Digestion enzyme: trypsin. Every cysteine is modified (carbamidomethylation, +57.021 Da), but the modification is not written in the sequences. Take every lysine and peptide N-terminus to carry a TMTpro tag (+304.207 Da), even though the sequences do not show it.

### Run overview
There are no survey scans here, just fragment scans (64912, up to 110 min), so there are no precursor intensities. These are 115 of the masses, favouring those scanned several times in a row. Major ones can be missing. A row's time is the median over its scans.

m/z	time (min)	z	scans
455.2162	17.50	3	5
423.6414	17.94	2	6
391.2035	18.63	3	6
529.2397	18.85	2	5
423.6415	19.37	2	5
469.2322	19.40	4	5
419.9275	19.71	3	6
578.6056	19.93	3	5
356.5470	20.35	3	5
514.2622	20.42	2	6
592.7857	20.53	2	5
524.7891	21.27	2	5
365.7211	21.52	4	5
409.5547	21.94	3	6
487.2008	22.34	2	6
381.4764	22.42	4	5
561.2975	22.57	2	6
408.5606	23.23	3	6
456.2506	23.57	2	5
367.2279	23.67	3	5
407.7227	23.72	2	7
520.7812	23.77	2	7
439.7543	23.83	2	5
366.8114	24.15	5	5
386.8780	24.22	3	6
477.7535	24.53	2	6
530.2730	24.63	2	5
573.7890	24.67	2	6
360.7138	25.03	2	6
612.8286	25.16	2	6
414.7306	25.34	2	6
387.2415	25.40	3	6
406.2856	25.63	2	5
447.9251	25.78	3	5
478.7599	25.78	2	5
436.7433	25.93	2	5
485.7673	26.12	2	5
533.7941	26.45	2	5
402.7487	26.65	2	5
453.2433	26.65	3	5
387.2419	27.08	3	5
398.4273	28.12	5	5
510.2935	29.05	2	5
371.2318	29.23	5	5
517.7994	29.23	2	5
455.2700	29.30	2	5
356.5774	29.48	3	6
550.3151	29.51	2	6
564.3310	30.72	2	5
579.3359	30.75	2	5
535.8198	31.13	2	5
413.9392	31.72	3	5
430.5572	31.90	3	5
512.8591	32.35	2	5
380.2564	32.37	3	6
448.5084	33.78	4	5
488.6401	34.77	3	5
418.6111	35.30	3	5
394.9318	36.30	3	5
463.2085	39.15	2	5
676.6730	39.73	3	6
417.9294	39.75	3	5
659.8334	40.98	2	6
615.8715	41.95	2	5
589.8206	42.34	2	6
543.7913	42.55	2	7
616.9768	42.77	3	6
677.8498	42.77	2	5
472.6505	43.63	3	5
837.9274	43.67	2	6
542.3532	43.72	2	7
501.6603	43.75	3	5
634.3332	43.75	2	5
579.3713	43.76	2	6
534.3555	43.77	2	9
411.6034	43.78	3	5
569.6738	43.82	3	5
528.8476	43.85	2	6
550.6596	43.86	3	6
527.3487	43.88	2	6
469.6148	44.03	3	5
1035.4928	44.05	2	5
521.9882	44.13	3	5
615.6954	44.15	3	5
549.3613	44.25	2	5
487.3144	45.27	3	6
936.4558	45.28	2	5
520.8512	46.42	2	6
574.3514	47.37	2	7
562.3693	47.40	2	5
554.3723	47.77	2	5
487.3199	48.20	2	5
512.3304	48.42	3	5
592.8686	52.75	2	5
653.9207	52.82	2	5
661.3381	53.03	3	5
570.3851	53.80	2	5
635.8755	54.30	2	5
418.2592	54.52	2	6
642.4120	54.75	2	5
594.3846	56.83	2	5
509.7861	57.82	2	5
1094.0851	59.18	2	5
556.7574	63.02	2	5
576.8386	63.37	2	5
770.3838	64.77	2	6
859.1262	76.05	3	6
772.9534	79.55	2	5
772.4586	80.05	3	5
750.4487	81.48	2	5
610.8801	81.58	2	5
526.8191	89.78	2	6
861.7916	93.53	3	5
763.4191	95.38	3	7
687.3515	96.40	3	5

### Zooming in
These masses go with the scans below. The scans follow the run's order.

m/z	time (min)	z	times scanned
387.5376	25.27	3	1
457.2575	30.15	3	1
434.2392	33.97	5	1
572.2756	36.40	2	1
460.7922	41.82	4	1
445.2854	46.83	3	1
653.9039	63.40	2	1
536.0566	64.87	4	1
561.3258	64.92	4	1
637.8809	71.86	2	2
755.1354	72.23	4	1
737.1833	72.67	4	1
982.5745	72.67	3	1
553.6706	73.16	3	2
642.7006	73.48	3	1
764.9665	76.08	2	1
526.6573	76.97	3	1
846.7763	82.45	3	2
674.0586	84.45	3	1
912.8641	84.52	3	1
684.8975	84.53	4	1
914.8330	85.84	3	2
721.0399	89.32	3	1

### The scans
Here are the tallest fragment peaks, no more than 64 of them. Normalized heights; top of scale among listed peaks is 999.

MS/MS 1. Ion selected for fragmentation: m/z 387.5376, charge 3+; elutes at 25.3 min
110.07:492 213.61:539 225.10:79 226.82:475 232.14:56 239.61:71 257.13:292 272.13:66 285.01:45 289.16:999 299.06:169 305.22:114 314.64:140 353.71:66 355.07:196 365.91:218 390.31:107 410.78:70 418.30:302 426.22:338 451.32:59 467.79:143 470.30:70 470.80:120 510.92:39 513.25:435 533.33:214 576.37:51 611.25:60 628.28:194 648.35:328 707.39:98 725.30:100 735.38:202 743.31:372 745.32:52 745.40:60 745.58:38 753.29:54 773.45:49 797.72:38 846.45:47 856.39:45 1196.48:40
Ion assignments: no ion series assigned
First choice: no reliable match

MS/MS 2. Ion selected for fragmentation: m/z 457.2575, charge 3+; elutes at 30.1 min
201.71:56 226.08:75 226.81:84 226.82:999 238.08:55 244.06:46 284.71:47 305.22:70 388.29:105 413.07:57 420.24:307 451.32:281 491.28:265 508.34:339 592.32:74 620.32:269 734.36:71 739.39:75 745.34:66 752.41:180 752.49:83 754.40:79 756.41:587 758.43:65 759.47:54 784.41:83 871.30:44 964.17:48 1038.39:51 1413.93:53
Ion assignments:
* 508.34 = y2+
* 420.24 = b1+
* 451.32 = y1+
* 620.32 = b3+
* 491.28 = b2+
* 592.32 = a3+
* 734.36 = b4+
* 305.22 = whole tag
First choice: DAENQGK
Est. probability: 0.99
Competing matches: -

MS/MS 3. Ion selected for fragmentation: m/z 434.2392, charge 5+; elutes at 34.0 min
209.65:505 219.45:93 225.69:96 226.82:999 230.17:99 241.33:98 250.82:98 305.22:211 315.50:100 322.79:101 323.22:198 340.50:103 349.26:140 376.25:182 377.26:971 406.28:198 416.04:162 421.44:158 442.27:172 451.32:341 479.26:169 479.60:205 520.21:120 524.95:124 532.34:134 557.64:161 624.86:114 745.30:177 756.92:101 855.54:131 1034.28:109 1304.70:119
Ion assignments: no ion series assigned
First choice: none found

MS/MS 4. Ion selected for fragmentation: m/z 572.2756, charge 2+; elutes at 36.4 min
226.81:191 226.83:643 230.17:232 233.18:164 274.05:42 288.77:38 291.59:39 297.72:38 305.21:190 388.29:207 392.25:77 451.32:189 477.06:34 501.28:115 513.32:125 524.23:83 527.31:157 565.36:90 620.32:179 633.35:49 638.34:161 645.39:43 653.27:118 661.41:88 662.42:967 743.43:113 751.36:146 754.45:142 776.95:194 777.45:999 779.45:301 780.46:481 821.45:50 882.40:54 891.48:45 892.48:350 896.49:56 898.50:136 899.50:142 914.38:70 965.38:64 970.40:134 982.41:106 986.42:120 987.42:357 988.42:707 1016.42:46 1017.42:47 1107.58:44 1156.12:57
Ion assignments:
* 305.21 = whole tag
* 620.32 = b3+
* 751.36 = b4+
* 653.27 = y5+
* 524.23 = y4+
* 882.40 = b5+
First choice: GEEMMSR
Est. probability: 0.90
Competing matches: -

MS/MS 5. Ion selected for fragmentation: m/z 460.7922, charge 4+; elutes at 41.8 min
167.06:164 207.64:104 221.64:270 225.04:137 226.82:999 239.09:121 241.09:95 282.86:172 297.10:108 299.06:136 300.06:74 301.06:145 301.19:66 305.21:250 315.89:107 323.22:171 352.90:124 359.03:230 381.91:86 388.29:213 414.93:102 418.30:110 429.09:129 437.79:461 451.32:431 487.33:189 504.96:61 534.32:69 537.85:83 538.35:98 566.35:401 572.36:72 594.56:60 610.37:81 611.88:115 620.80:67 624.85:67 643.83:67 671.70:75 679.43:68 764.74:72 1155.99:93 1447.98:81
Ion assignments:
* 437.79 = b2++
* 451.32 = y1+
* 566.35 = y2+
* 221.64 = b1++
* 305.21 = whole tag
* 487.33 = b3++
* 538.35 = b4++ M+1
* 537.85 = b4++
* 572.36 = b5-H2O++
* 679.43 = y3+
First choice: HKVTSIDK
Est. probability: 0.99
Competing matches: -

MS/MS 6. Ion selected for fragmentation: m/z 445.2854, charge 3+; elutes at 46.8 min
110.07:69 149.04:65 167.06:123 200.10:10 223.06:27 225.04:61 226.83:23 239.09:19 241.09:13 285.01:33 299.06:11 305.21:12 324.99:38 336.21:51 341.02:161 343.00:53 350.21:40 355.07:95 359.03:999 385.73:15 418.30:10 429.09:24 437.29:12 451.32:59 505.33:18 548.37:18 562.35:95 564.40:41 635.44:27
Ion assignments:
* 562.35 = b3+
* 110.07 = Imm-H
* 451.32 = y1+
* 564.40 = y2+
* 350.21 = b4++
* 635.44 = y3+
* 505.33 = b2+
* 385.73 = b5++
* 305.21 = whole tag
* 418.30 = b1+
First choice: LSGHALK
Est. probability: 0.95
Competing matches: -

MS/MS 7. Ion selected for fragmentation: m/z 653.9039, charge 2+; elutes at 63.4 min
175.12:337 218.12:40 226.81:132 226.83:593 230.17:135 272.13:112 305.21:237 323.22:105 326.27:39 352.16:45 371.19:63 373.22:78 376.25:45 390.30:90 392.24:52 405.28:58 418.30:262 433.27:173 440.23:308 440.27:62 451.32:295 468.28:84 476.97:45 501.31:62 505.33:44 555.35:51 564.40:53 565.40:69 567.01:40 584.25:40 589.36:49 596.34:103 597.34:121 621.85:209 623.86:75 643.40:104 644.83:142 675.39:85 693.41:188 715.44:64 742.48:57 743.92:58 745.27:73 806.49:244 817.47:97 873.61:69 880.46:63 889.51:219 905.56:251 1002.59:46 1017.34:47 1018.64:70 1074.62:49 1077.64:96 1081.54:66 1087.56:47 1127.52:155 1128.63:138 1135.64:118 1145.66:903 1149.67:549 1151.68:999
Ion assignments:
* 175.12 = y1+
* 418.30 = b1+
* 905.56 = b6+
* 806.49 = b5+
* 305.21 = whole tag
* 889.51 = y8+
* 693.41 = b4+
* 272.13 = y2-NH3+
* 390.30 = a1+
* 675.39 = b4-H2O+
* 1018.64 = b7+
* 715.44 = y6+
* 501.31 = y4+
* 505.33 = b2+
First choice: ISSTLVLNR
Est. probability: 0.99
Competing matches: -

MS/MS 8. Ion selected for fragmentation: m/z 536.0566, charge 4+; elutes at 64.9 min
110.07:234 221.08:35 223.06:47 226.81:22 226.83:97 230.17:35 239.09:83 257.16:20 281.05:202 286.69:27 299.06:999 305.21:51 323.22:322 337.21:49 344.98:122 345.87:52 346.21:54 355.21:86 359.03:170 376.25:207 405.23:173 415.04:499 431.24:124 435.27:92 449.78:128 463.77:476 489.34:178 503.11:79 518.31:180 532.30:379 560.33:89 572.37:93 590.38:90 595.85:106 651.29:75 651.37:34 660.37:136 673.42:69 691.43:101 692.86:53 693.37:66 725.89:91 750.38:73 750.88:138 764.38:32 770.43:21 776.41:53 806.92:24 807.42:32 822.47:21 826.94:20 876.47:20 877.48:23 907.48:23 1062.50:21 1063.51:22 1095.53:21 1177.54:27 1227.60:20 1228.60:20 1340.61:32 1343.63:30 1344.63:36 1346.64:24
Ion assignments:
* 110.07 = Imm-H
* 376.25 = b1+
* 489.34 = b2+
* 660.37 = y8++
* 595.85 = y7++
* 691.43 = b4+
* 572.37 = b3-H2O+
* 435.27 = y3+
* 725.89 = y9++
* 590.38 = b3+
* 560.33 = y6++
* 673.42 = b4-H2O+
* 776.41 = y10++
* 305.21 = whole tag
* 651.37 = y8-H2O++
* 822.47 = b5+
* 826.94 = y11++
First choice: ALTTMEAHKDLFR
Est. probability: 0.99
Competing matches: -

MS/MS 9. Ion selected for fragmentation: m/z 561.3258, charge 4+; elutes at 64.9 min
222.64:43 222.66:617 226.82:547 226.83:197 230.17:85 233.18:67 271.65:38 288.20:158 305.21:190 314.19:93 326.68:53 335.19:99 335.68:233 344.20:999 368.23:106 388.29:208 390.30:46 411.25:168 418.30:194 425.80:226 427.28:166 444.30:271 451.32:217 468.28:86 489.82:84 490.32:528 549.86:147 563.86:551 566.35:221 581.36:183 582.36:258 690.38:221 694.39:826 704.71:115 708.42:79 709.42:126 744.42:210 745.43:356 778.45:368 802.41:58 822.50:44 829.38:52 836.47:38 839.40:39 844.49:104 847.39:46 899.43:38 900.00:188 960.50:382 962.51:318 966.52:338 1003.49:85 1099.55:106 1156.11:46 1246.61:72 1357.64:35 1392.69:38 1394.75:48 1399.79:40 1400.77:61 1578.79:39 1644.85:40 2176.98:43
Ion assignments:
* 344.20 = y5++
* 222.66 = y3++
* 563.86 = b4++
* 490.32 = b3++
* 778.45 = b8++
* 444.30 = y3+
* 335.68 = y5-NH3++
* 425.80 = b2++
* 418.30 = b1+
* 305.21 = whole tag
* 900.00 = b10++
* 427.28 = y3-NH3+
* 709.42 = int. KEF
* 1099.55 = y9-NH3+
* 335.19 = y5-H2O++
* 314.19 = y2-NH3+
* 1003.49 = y8+
* 1246.61 = y10-NH3+
* 802.41 = y6+
* 390.30 = a1+
* 822.50 = int. KEFL
* 1392.69 = y11+
* 899.43 = y7-NH3+
* 271.65 = y4-NH3++
First choice: IKEFLSNDQDIRR
Est. probability: 0.99
Competing matches: -

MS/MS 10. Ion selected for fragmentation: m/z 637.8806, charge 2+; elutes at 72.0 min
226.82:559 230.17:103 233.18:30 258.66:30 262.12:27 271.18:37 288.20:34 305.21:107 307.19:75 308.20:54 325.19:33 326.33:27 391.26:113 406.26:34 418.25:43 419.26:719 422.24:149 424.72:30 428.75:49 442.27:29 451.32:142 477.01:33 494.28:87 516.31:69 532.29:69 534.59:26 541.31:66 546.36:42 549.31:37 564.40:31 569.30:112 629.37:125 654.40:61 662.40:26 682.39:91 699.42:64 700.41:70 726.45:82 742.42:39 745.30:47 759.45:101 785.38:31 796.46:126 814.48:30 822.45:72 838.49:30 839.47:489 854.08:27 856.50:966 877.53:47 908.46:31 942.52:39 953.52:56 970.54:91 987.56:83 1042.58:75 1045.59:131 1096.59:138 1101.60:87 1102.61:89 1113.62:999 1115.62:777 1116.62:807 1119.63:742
Ion assignments:
* 856.50 = y7+
* 419.26 = b1+
* 839.47 = y7-NH3+
* 422.24 = int. PPLN
* 629.37 = prec-NH3++
* 391.26 = a1+
* 569.30 = int. PPLNF
* 305.21 = whole tag
* 759.45 = y6+
* 682.39 = int. PPLNFL
* 987.56 = b6+
* 726.45 = b4+
* 532.29 = y4-NH3+
* 516.31 = b2+
* 308.20 = int. PPL
* 428.75 = y7++
* 418.25 = y3-NH3+
* 742.42 = y6-NH3+
* 271.18 = y2-NH3+
* 549.31 = y4+
* 288.20 = y2+
* 325.19 = int. PLN
* 662.40 = y5+
First choice: NPPLNFLR
Est. probability: 0.80
Competing matches: -

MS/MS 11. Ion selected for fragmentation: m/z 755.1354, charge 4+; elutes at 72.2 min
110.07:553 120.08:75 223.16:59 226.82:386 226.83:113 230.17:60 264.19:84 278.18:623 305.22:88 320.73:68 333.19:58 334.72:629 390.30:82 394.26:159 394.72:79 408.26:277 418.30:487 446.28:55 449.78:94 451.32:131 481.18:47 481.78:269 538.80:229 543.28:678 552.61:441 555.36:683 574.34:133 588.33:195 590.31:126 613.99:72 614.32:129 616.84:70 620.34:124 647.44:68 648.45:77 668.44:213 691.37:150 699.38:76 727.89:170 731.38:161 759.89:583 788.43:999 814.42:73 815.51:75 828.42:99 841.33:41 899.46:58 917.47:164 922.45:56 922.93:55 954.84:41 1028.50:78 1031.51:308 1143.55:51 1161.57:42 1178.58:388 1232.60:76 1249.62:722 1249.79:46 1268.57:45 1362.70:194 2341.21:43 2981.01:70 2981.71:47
Ion assignments:
* 788.43 = y8+
* 1249.62 = y12+
* 555.36 = b2+
* 334.72 = b3++
* 278.18 = b2++
* 759.89 = b12++
* 110.07 = Imm-H
* 418.30 = b1+
* 552.61 = b13+++
* 1178.58 = y11+
* 1031.51 = y10+
* 408.26 = b4++
* 481.78 = b5++
* 538.80 = b7++
* 668.44 = b3+
* 588.33 = b8++
* 1362.70 = y13+
* 917.47 = y9+
* 731.38 = b11++
* 691.37 = y7+
* 614.32 = b15+++ M+1
* 590.31 = b14+++
* 620.34 = y6+
* 828.42 = b13++
* 305.22 = whole tag
* 390.30 = a1+
* 394.72 = y8++
* 1028.50 = y21++
* 1232.60 = y12-NH3+
* 120.08 = Imm-F
* 815.51 = b4+
* 613.99 = b15+++
* 616.84 = b9++
* 333.19 = y3+
* 899.46 = y9-H2O+
* 446.28 = y4+
First choice: IHLFM[+15.9949]GGVGNDGHIAFNEPASSLASR
Est. probability: 0.99
Competing matches: -

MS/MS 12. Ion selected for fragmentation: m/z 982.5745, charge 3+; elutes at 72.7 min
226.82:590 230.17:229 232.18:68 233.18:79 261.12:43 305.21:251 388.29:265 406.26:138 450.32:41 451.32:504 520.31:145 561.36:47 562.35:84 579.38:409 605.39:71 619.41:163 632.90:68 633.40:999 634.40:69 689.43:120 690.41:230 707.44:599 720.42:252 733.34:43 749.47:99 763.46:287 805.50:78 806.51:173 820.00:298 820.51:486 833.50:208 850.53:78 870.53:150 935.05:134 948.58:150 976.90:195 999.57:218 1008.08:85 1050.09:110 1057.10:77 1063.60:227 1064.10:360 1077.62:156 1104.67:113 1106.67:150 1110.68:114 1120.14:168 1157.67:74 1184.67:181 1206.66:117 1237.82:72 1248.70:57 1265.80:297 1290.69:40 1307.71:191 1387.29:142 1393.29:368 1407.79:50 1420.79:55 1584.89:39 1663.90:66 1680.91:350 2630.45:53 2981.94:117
Ion assignments:
* 633.40 = b6++
* 707.44 = y3+
* 451.32 = y1+
* 820.51 = y4+
* 579.38 = y2+
* 1064.10 = b13++ M+1
* 1680.91 = y11+
* 820.00 = b9++
* 1265.80 = b6+
* 763.46 = b8++
* 720.42 = b4+
* 305.21 = whole tag
* 690.41 = y3-NH3+
* 1063.60 = b13++
* 999.57 = b12++
* 833.50 = b5+
* 976.90 = prec-NH3+++
* 1307.71 = y8+
* 806.51 = int. LKPY
* 1120.14 = b14++
* 1077.62 = y6+
* 870.53 = b10++
* 948.58 = y5+
* 520.31 = b2+
* 406.26 = b1+
* 935.05 = b11++
* 689.43 = y3-H2O+
* 1206.66 = y7+
* 562.35 = y2-NH3+
* 805.50 = a5+
* 1057.10 = y12++
* 1237.82 = a6+
* 605.39 = a3+
* 1663.90 = y11-NH3+
* 1420.79 = y9+
* 561.36 = y2-H2O+
* 261.12 = int. PY
* 733.34 = int. PYLTEE
* 1290.69 = y8-NH3+
First choice: TNLSLKPYLTEEQIQQK
Est. probability: 0.50
Competing matches: TNLSLKPYITEEQIQQK [0.50]
The I/L forms fit the peaks equally well.

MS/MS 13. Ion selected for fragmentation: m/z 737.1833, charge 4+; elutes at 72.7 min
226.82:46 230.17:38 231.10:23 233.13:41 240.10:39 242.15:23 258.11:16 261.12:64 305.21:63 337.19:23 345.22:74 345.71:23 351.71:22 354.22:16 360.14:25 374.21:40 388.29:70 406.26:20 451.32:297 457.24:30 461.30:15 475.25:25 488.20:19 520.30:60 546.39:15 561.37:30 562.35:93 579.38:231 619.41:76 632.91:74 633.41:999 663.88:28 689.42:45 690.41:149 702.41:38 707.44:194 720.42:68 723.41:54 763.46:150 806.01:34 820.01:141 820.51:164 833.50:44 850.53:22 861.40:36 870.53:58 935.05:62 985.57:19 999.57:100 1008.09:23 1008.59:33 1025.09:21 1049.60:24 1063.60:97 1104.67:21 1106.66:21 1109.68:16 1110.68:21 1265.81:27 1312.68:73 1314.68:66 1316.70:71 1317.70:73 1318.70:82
Ion assignments:
* 633.41 = b6++
* 451.32 = y1+
* 579.38 = y2+
* 707.44 = y3+
* 820.51 = b9++ M+1
* 763.46 = b8++
* 690.41 = y3-NH3+
* 820.01 = b9++
* 999.57 = b12++
* 1063.60 = b13++
* 562.35 = y2-NH3+
* 720.42 = b4+
* 261.12 = int. PY
* 305.21 = whole tag
* 935.05 = b11++
* 520.30 = b2+
* 870.53 = b10++
* 689.42 = y3-H2O+
* 833.50 = b5+
* 233.13 = int. PY-CO
* 374.21 = int. PYL
* 240.10 = int. EQ-H2O
* 702.41 = b4-H2O+
* 561.37 = y2-H2O+
* 1265.81 = b6+
* 475.25 = int. PYLT
* 360.14 = int. TEE
* 231.10 = int. TE
* 242.15 = int. QI
* 406.26 = b1+
* 488.20 = int. TEEQ
* 258.11 = int. EQ
* 354.22 = y3++
* 546.39 = int. LK
First choice: TNLSLKPYLTEEQIQQK
Est. probability: 0.50
Competing matches: TNLSLKPYITEEQIQQK [0.50]
The I/L forms fit the peaks equally well.

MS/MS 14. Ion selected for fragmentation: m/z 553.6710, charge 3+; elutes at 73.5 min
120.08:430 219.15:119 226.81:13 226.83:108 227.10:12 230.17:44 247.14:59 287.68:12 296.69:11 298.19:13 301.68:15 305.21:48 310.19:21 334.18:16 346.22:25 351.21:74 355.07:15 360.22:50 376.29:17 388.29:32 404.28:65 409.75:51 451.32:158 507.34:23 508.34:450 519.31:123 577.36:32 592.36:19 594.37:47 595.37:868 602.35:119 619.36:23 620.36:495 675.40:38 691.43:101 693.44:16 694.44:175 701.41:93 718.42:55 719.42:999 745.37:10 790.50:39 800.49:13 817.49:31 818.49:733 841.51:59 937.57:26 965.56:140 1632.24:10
Ion assignments:
* 719.42 = b4+
* 595.37 = y3+
* 818.49 = b5+
* 620.36 = b3+
* 508.34 = y2+
* 120.08 = Imm-F
* 694.44 = y4+
* 451.32 = y1+
* 965.56 = b6+
* 519.31 = b2+
* 219.15 = int. VF-CO
* 602.35 = b3-H2O+
* 691.43 = a4+
* 701.41 = b4-H2O+
* 404.28 = b1+
* 841.51 = y5+
* 247.14 = int. VF
* 305.21 = whole tag
* 790.50 = a5+
* 577.36 = y3-H2O+
* 937.57 = a6+
* 619.36 = y9-H2O++
* 592.36 = a3+
* 376.29 = a1+
* 334.18 = int. FVS
* 298.19 = y3++
* 800.49 = b5-H2O+
First choice: VDTVVFVSGK
Est. probability: 0.99
Competing matches: -

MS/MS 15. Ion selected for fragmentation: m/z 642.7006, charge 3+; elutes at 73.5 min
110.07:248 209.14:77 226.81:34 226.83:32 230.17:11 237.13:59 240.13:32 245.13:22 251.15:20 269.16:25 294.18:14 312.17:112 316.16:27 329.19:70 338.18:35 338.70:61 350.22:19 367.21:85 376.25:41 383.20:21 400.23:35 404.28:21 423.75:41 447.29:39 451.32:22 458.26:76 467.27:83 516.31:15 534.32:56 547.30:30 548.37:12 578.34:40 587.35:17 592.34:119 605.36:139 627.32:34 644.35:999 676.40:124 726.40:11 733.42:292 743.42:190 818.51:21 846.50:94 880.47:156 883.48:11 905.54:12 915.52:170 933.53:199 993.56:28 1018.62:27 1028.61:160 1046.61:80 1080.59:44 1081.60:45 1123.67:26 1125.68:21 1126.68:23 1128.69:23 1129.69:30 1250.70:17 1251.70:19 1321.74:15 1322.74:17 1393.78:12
Ion assignments:
* 644.35 = y6+
* 733.42 = b6+
* 110.07 = Imm-H
* 933.53 = b8+
* 743.42 = y7+
* 915.52 = b8-H2O+
* 1028.61 = b9-H2O+
* 880.47 = y8+
* 605.36 = b4+
* 676.40 = b5+
* 592.34 = b10++
* 312.17 = y3-NH3+
* 846.50 = b7+
* 1046.61 = b9+
* 209.14 = int. HV-CO
* 329.19 = y3+
* 237.13 = int. HV
* 534.32 = b3+
* 1081.60 = y10+ M+1
* 1080.59 = y10+
* 376.25 = b1+
* 447.29 = b2+
* 338.18 = int. SIH
* 400.23 = y4+
* 627.32 = y6-NH3+
* 547.30 = y5+
* 993.56 = y9+
* 1018.62 = a9+
* 316.16 = int. PFA
* 245.13 = int. PF
* 818.51 = a7+
* 383.20 = y4-NH3+
* 251.15 = int. IH
* 1251.70 = y12+ M+1
* 350.22 = int. IHV
* 1250.70 = y12+
* 587.35 = b4-H2O+
* 1322.74 = y13+ M+1
* 1321.74 = y13+
* 516.31 = b3-H2O+
* 905.54 = a8+
* 726.40 = y7-NH3+
First choice: AASAAGLSIHVPFAPGR
Est. probability: 0.99
Competing matches: -

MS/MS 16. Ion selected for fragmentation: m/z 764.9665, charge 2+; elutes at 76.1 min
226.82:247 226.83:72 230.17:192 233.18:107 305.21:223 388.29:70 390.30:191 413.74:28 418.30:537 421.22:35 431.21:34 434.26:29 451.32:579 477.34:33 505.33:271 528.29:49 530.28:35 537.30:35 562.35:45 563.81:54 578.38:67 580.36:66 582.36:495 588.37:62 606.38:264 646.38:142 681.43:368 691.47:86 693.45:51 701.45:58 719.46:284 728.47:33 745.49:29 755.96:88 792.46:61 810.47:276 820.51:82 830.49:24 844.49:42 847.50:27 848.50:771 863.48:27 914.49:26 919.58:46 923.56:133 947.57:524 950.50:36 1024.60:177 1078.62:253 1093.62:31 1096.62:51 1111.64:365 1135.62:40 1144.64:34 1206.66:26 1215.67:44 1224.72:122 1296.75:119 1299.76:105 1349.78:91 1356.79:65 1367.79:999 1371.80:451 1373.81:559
Ion assignments:
* 848.50 = b5+
* 451.32 = y1+
* 418.30 = b1+
* 947.57 = b6+
* 582.36 = y2+
* 681.43 = y3+
* 1111.64 = y7+
* 719.46 = b4+
* 810.47 = y4+
* 505.33 = b2+
* 606.38 = b3+
* 1078.62 = b7+
* 305.21 = whole tag
* 390.30 = a1+
* 1024.60 = y6+
* 923.56 = y5+
* 755.96 = prec-H2O++
* 691.47 = a4+
* 820.51 = a5+
* 578.38 = a3+
* 588.37 = b3-H2O+
* 792.46 = y4-H2O+
* 701.45 = b4-H2O+
* 919.58 = a6+
* 431.21 = int. STLE
* 477.34 = a2+
* 1093.62 = y7-H2O+
* 830.49 = b5-H2O+
First choice: LSTLEVMK
Est. probability: 0.99
Competing matches: -

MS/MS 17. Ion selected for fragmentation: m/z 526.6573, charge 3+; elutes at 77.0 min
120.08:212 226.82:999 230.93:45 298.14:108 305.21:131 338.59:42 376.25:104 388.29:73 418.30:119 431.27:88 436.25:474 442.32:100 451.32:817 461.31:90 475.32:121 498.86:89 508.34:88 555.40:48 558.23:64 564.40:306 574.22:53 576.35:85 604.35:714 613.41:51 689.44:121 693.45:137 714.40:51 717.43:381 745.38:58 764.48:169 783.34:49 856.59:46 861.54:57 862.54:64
Ion assignments:
* 451.32 = y1+
* 604.35 = b3+
* 436.25 = b1+
* 717.43 = b4+
* 564.40 = y2+
* 764.48 = y4+
* 693.45 = y3+
* 305.21 = whole tag
* 689.44 = a4+
* 298.14 = int. PAE
* 431.27 = y5++
* 576.35 = a3+
* 861.54 = y5+
First choice: MPALPAELK
Est. probability: 0.99
Competing matches: -

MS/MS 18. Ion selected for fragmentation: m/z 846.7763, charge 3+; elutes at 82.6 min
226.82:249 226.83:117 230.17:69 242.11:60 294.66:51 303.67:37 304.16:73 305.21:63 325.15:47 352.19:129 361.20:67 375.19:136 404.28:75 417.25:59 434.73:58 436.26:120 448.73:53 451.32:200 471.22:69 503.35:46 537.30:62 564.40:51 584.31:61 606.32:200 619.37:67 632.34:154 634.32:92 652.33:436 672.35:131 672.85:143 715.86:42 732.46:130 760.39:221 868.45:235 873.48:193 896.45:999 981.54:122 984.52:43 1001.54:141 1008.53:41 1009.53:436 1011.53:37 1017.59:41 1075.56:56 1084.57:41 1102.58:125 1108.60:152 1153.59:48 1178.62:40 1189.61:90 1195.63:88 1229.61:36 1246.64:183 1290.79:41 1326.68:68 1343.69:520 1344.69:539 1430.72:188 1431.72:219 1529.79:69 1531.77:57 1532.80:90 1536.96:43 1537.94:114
Ion assignments:
* 896.45 = b5+
* 1344.69 = y12+ M+1
* 1343.69 = y12+
* 652.33 = b3+
* 1009.53 = b6+
* 868.45 = a5+
* 760.39 = y6+
* 1431.72 = y13+ M+1
* 873.48 = y7+
* 1430.72 = y13+
* 1246.64 = y11+
* 632.34 = y5+
* 1108.60 = b7+
* 672.85 = y12++ M+1
* 1001.54 = y8+
* 672.35 = y12++
* 1102.58 = y9+
* 981.54 = a6+
* 436.26 = b1+
* 634.32 = b3-H2O+
* 1189.61 = y10+
* 1195.63 = b8+
* 304.16 = y2+
* 1529.79 = y14+
* 471.22 = int. PGSTQ
* 305.21 = whole tag
* 537.30 = b2+
* 584.31 = int. PGSTQI
* 242.11 = int. SPG
* 417.25 = y3+
* 984.52 = y8-NH3+
* 715.86 = y13++
* 1084.57 = y9-H2O+
* 1229.61 = y11-NH3+
First choice: MTS[+27.9949]PFLVSPGSTQIQNTIER
Est. probability: 0.85
Competing matches: -

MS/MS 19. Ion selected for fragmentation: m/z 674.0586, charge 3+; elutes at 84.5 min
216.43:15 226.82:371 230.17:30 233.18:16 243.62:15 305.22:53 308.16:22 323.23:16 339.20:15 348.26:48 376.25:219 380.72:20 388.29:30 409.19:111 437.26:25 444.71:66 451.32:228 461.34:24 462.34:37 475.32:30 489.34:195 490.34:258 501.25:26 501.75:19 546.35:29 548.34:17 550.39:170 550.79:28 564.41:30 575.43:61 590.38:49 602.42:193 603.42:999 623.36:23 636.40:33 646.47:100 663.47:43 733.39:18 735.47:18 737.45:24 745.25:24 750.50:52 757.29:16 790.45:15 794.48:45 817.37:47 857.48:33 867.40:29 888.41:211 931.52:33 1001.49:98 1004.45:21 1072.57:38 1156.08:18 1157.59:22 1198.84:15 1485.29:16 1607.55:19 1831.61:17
Ion assignments:
* 451.32 = y1+
* 888.41 = b5+
* 550.39 = y2+
* 1001.49 = b6+
* 305.22 = whole tag
* 750.50 = y4+
* 817.37 = b4+
* 663.47 = y3+
* 1157.59 = b8+
First choice: YM[+15.9949]SDALVGLSLVK
Est. probability: 0.99
Competing matches: -
Probable second peptide in the scan: VSVFGYDLEKDVVNAK (4+, m/z 674.64): b3+ 590.38, y3+ 636.40, y4+ 735.47, b4+ 737.45, b5+ 794.48, b7+ 1072.57

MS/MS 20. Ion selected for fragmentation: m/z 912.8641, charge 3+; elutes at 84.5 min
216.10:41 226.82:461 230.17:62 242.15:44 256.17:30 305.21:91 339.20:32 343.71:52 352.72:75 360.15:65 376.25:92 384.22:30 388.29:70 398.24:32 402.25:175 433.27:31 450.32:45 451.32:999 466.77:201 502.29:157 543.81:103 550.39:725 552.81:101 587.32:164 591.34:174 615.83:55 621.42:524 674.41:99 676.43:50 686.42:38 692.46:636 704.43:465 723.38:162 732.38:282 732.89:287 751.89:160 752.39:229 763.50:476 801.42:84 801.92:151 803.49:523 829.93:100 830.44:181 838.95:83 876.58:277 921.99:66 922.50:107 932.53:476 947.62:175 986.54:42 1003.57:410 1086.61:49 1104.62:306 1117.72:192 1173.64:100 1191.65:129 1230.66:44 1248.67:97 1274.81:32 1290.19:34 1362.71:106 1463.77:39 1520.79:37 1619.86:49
Ion assignments:
* 451.32 = y1+
* 550.39 = y2+
* 692.46 = y4+
* 621.42 = y3+
* 803.49 = b6+
* 763.50 = y5+
* 932.53 = b7+
* 704.43 = b5+
* 1003.57 = b8+
* 1104.62 = b9+
* 876.58 = y6+
* 1117.72 = y9+
* 947.62 = y7+
* 591.34 = b4+
* 1191.65 = b10+
* 1362.71 = b12+
* 1173.64 = b10-H2O+
* 1248.67 = b11+
* 376.25 = b1+
* 305.21 = whole tag
* 360.15 = int. TSGN
* 676.43 = a5+
* 1619.86 = b15+
* 1086.61 = b9-H2O+
* 1230.66 = b11-H2O+
* 242.15 = int. GLA
* 216.10 = int. NT
* 1463.77 = b13+
* 686.42 = b5-H2O+
* 1520.79 = b14+
* 433.27 = b2+
* 256.17 = int. ALA
First choice: AGGTIVEATSGNTGVGLALAAAVK
Est. probability: 0.99
Competing matches: -

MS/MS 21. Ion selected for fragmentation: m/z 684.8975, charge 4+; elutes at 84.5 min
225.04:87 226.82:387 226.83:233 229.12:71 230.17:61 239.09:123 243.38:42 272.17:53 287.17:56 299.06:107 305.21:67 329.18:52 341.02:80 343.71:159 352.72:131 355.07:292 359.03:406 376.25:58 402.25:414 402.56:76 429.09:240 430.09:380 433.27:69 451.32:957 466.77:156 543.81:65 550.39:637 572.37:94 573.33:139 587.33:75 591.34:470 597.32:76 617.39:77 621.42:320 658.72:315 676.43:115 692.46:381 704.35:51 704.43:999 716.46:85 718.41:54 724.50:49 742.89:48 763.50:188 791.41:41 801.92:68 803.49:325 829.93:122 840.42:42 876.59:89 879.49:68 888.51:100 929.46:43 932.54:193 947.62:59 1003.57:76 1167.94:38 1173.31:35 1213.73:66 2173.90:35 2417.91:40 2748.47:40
The same neutral mass as scan 20, at another charge and at about the same time. Shared peaks include scan 20's b8+, y1+, y2+, y3+, y4+, y5+, y6+ and y7+.
Ion assignments:
* 704.43 = b5+
* 451.32 = y1+
* 550.39 = y2+
* 591.34 = b4+
* 692.46 = y4+
* 803.49 = b6+
* 621.42 = y3+
* 932.54 = b7+
* 763.50 = y5+
* 573.33 = b4-H2O+
* 676.43 = a5+
* 876.59 = y6+
* 1003.57 = b8+
* 229.12 = int. VE
* 433.27 = b2+
* 305.21 = whole tag
* 947.62 = y7+
* 376.25 = b1+
* 329.18 = int. GGTI
First choice: AGGTIVEATSGNTGVGLALAAAVK
Est. probability: 0.99
Competing matches: -

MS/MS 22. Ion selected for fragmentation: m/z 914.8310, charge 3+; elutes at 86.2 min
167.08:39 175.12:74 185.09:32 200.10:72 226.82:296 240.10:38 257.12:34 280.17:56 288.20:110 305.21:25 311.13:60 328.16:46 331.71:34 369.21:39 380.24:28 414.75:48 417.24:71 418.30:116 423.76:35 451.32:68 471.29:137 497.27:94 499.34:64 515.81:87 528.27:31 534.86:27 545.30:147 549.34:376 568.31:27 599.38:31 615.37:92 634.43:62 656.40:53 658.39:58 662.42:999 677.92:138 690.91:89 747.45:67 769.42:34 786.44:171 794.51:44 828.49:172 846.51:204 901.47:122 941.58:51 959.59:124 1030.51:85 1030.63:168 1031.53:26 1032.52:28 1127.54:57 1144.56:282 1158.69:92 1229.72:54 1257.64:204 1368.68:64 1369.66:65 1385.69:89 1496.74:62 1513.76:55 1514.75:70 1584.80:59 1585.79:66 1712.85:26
Ion assignments:
* 662.42 = b3+
* 549.34 = b2+
* 1144.56 = y9+
* 1257.64 = y10+
* 846.51 = b5+
* 828.49 = b5-H2O+
* 786.44 = y6+
* 1030.63 = b7+
* 545.30 = y4+
* 959.59 = b6+
* 901.47 = y7+
* 418.30 = b1+
* 288.20 = y2+
* 497.27 = int. PSLAQ
* 1158.69 = b8+
* 1385.69 = y11+
* 1030.51 = y8+
* 175.12 = y1+
* 200.10 = int. AQ
* 417.24 = y3+
* 1514.75 = y12+ M+1
* 1585.79 = y13+ M+1
* 1368.68 = y11-NH3+
* 1496.74 = y12-NH3+
* 634.43 = a3+
* 1584.80 = y13+
* 658.39 = y5+
* 1127.54 = y9-NH3+
* 1513.76 = y12+
* 1229.72 = b9+
* 941.58 = b6-H2O+
* 328.16 = int. QAQ
* 369.21 = int. PSLA
* 167.08 = int. PS-H2O
* 769.42 = y6-NH3+
* 257.12 = int. QQ
* 185.09 = int. PS
* 528.27 = y4-NH3+
* 1032.52 = y18-NH3++
* 568.31 = int. PSLAQA
* 1712.85 = y14+
* 305.21 = whole tag
First choice: LMIPSLAQAQQLNEDQIQELR
Est. probability: 0.99
Competing matches: -

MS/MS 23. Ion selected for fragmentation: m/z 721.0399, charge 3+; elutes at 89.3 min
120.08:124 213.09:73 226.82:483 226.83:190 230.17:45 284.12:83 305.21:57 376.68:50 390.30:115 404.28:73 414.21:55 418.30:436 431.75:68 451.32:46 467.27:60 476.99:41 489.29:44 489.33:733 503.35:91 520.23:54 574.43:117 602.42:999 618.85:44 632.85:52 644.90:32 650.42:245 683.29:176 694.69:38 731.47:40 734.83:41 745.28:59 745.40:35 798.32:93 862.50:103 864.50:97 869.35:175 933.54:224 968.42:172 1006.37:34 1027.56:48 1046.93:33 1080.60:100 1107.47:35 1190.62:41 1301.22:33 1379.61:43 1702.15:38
Ion assignments:
* 650.42 = b3+
* 933.54 = b6+
* 683.29 = y5+
* 869.35 = y7+
* 968.42 = y8+
* 120.08 = Imm-F
* 862.50 = b5+
* 1080.60 = b7+
* 798.32 = y6+
* 503.35 = b2+
* 284.12 = int. PDA
* 404.28 = b1+
* 305.21 = whole tag
* 520.23 = y4+
First choice: VVFPDAFIVADYACNR
Est. probability: 0.99
Competing matches: -

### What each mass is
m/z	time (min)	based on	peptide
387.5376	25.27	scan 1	no label
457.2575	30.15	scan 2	DAENQGK
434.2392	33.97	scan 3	no label
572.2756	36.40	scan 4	GEEMMSR
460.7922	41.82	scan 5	HKVTSIDK
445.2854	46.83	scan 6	LSGHALK
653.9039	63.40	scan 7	ISSTLVLNR
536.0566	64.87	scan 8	ALTTMEAHKDLFR
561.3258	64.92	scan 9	IKEFLSNDQDIRR
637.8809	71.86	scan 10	NPPLNFLR (uncertain)
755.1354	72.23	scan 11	IHLFM[+15.9949]GGVGNDGHIAFNEPASSLASR
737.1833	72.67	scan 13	TNLSLKPYLTEEQIQQK (I or L uncertain)
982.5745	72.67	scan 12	TNLSLKPYLTEEQIQQK (I or L uncertain)
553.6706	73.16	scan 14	VDTVVFVSGK
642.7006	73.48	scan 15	AASAAGLSIHVPFAPGR
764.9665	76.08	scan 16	LSTLEVMK
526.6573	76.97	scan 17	MPALPAELK
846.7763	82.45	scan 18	MTS[+27.9949]PFLVSPGSTQIQNTIER
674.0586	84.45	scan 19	YM[+15.9949]SDALVGLSLVK
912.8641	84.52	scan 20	AGGTIVEATSGNTGVGLALAAAVK
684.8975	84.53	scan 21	AGGTIVEATSGNTGVGLALAAAVK
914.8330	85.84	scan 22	LMIPSLAQAQQLNEDQIQELR
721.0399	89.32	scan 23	VVFPDAFIVADYACNR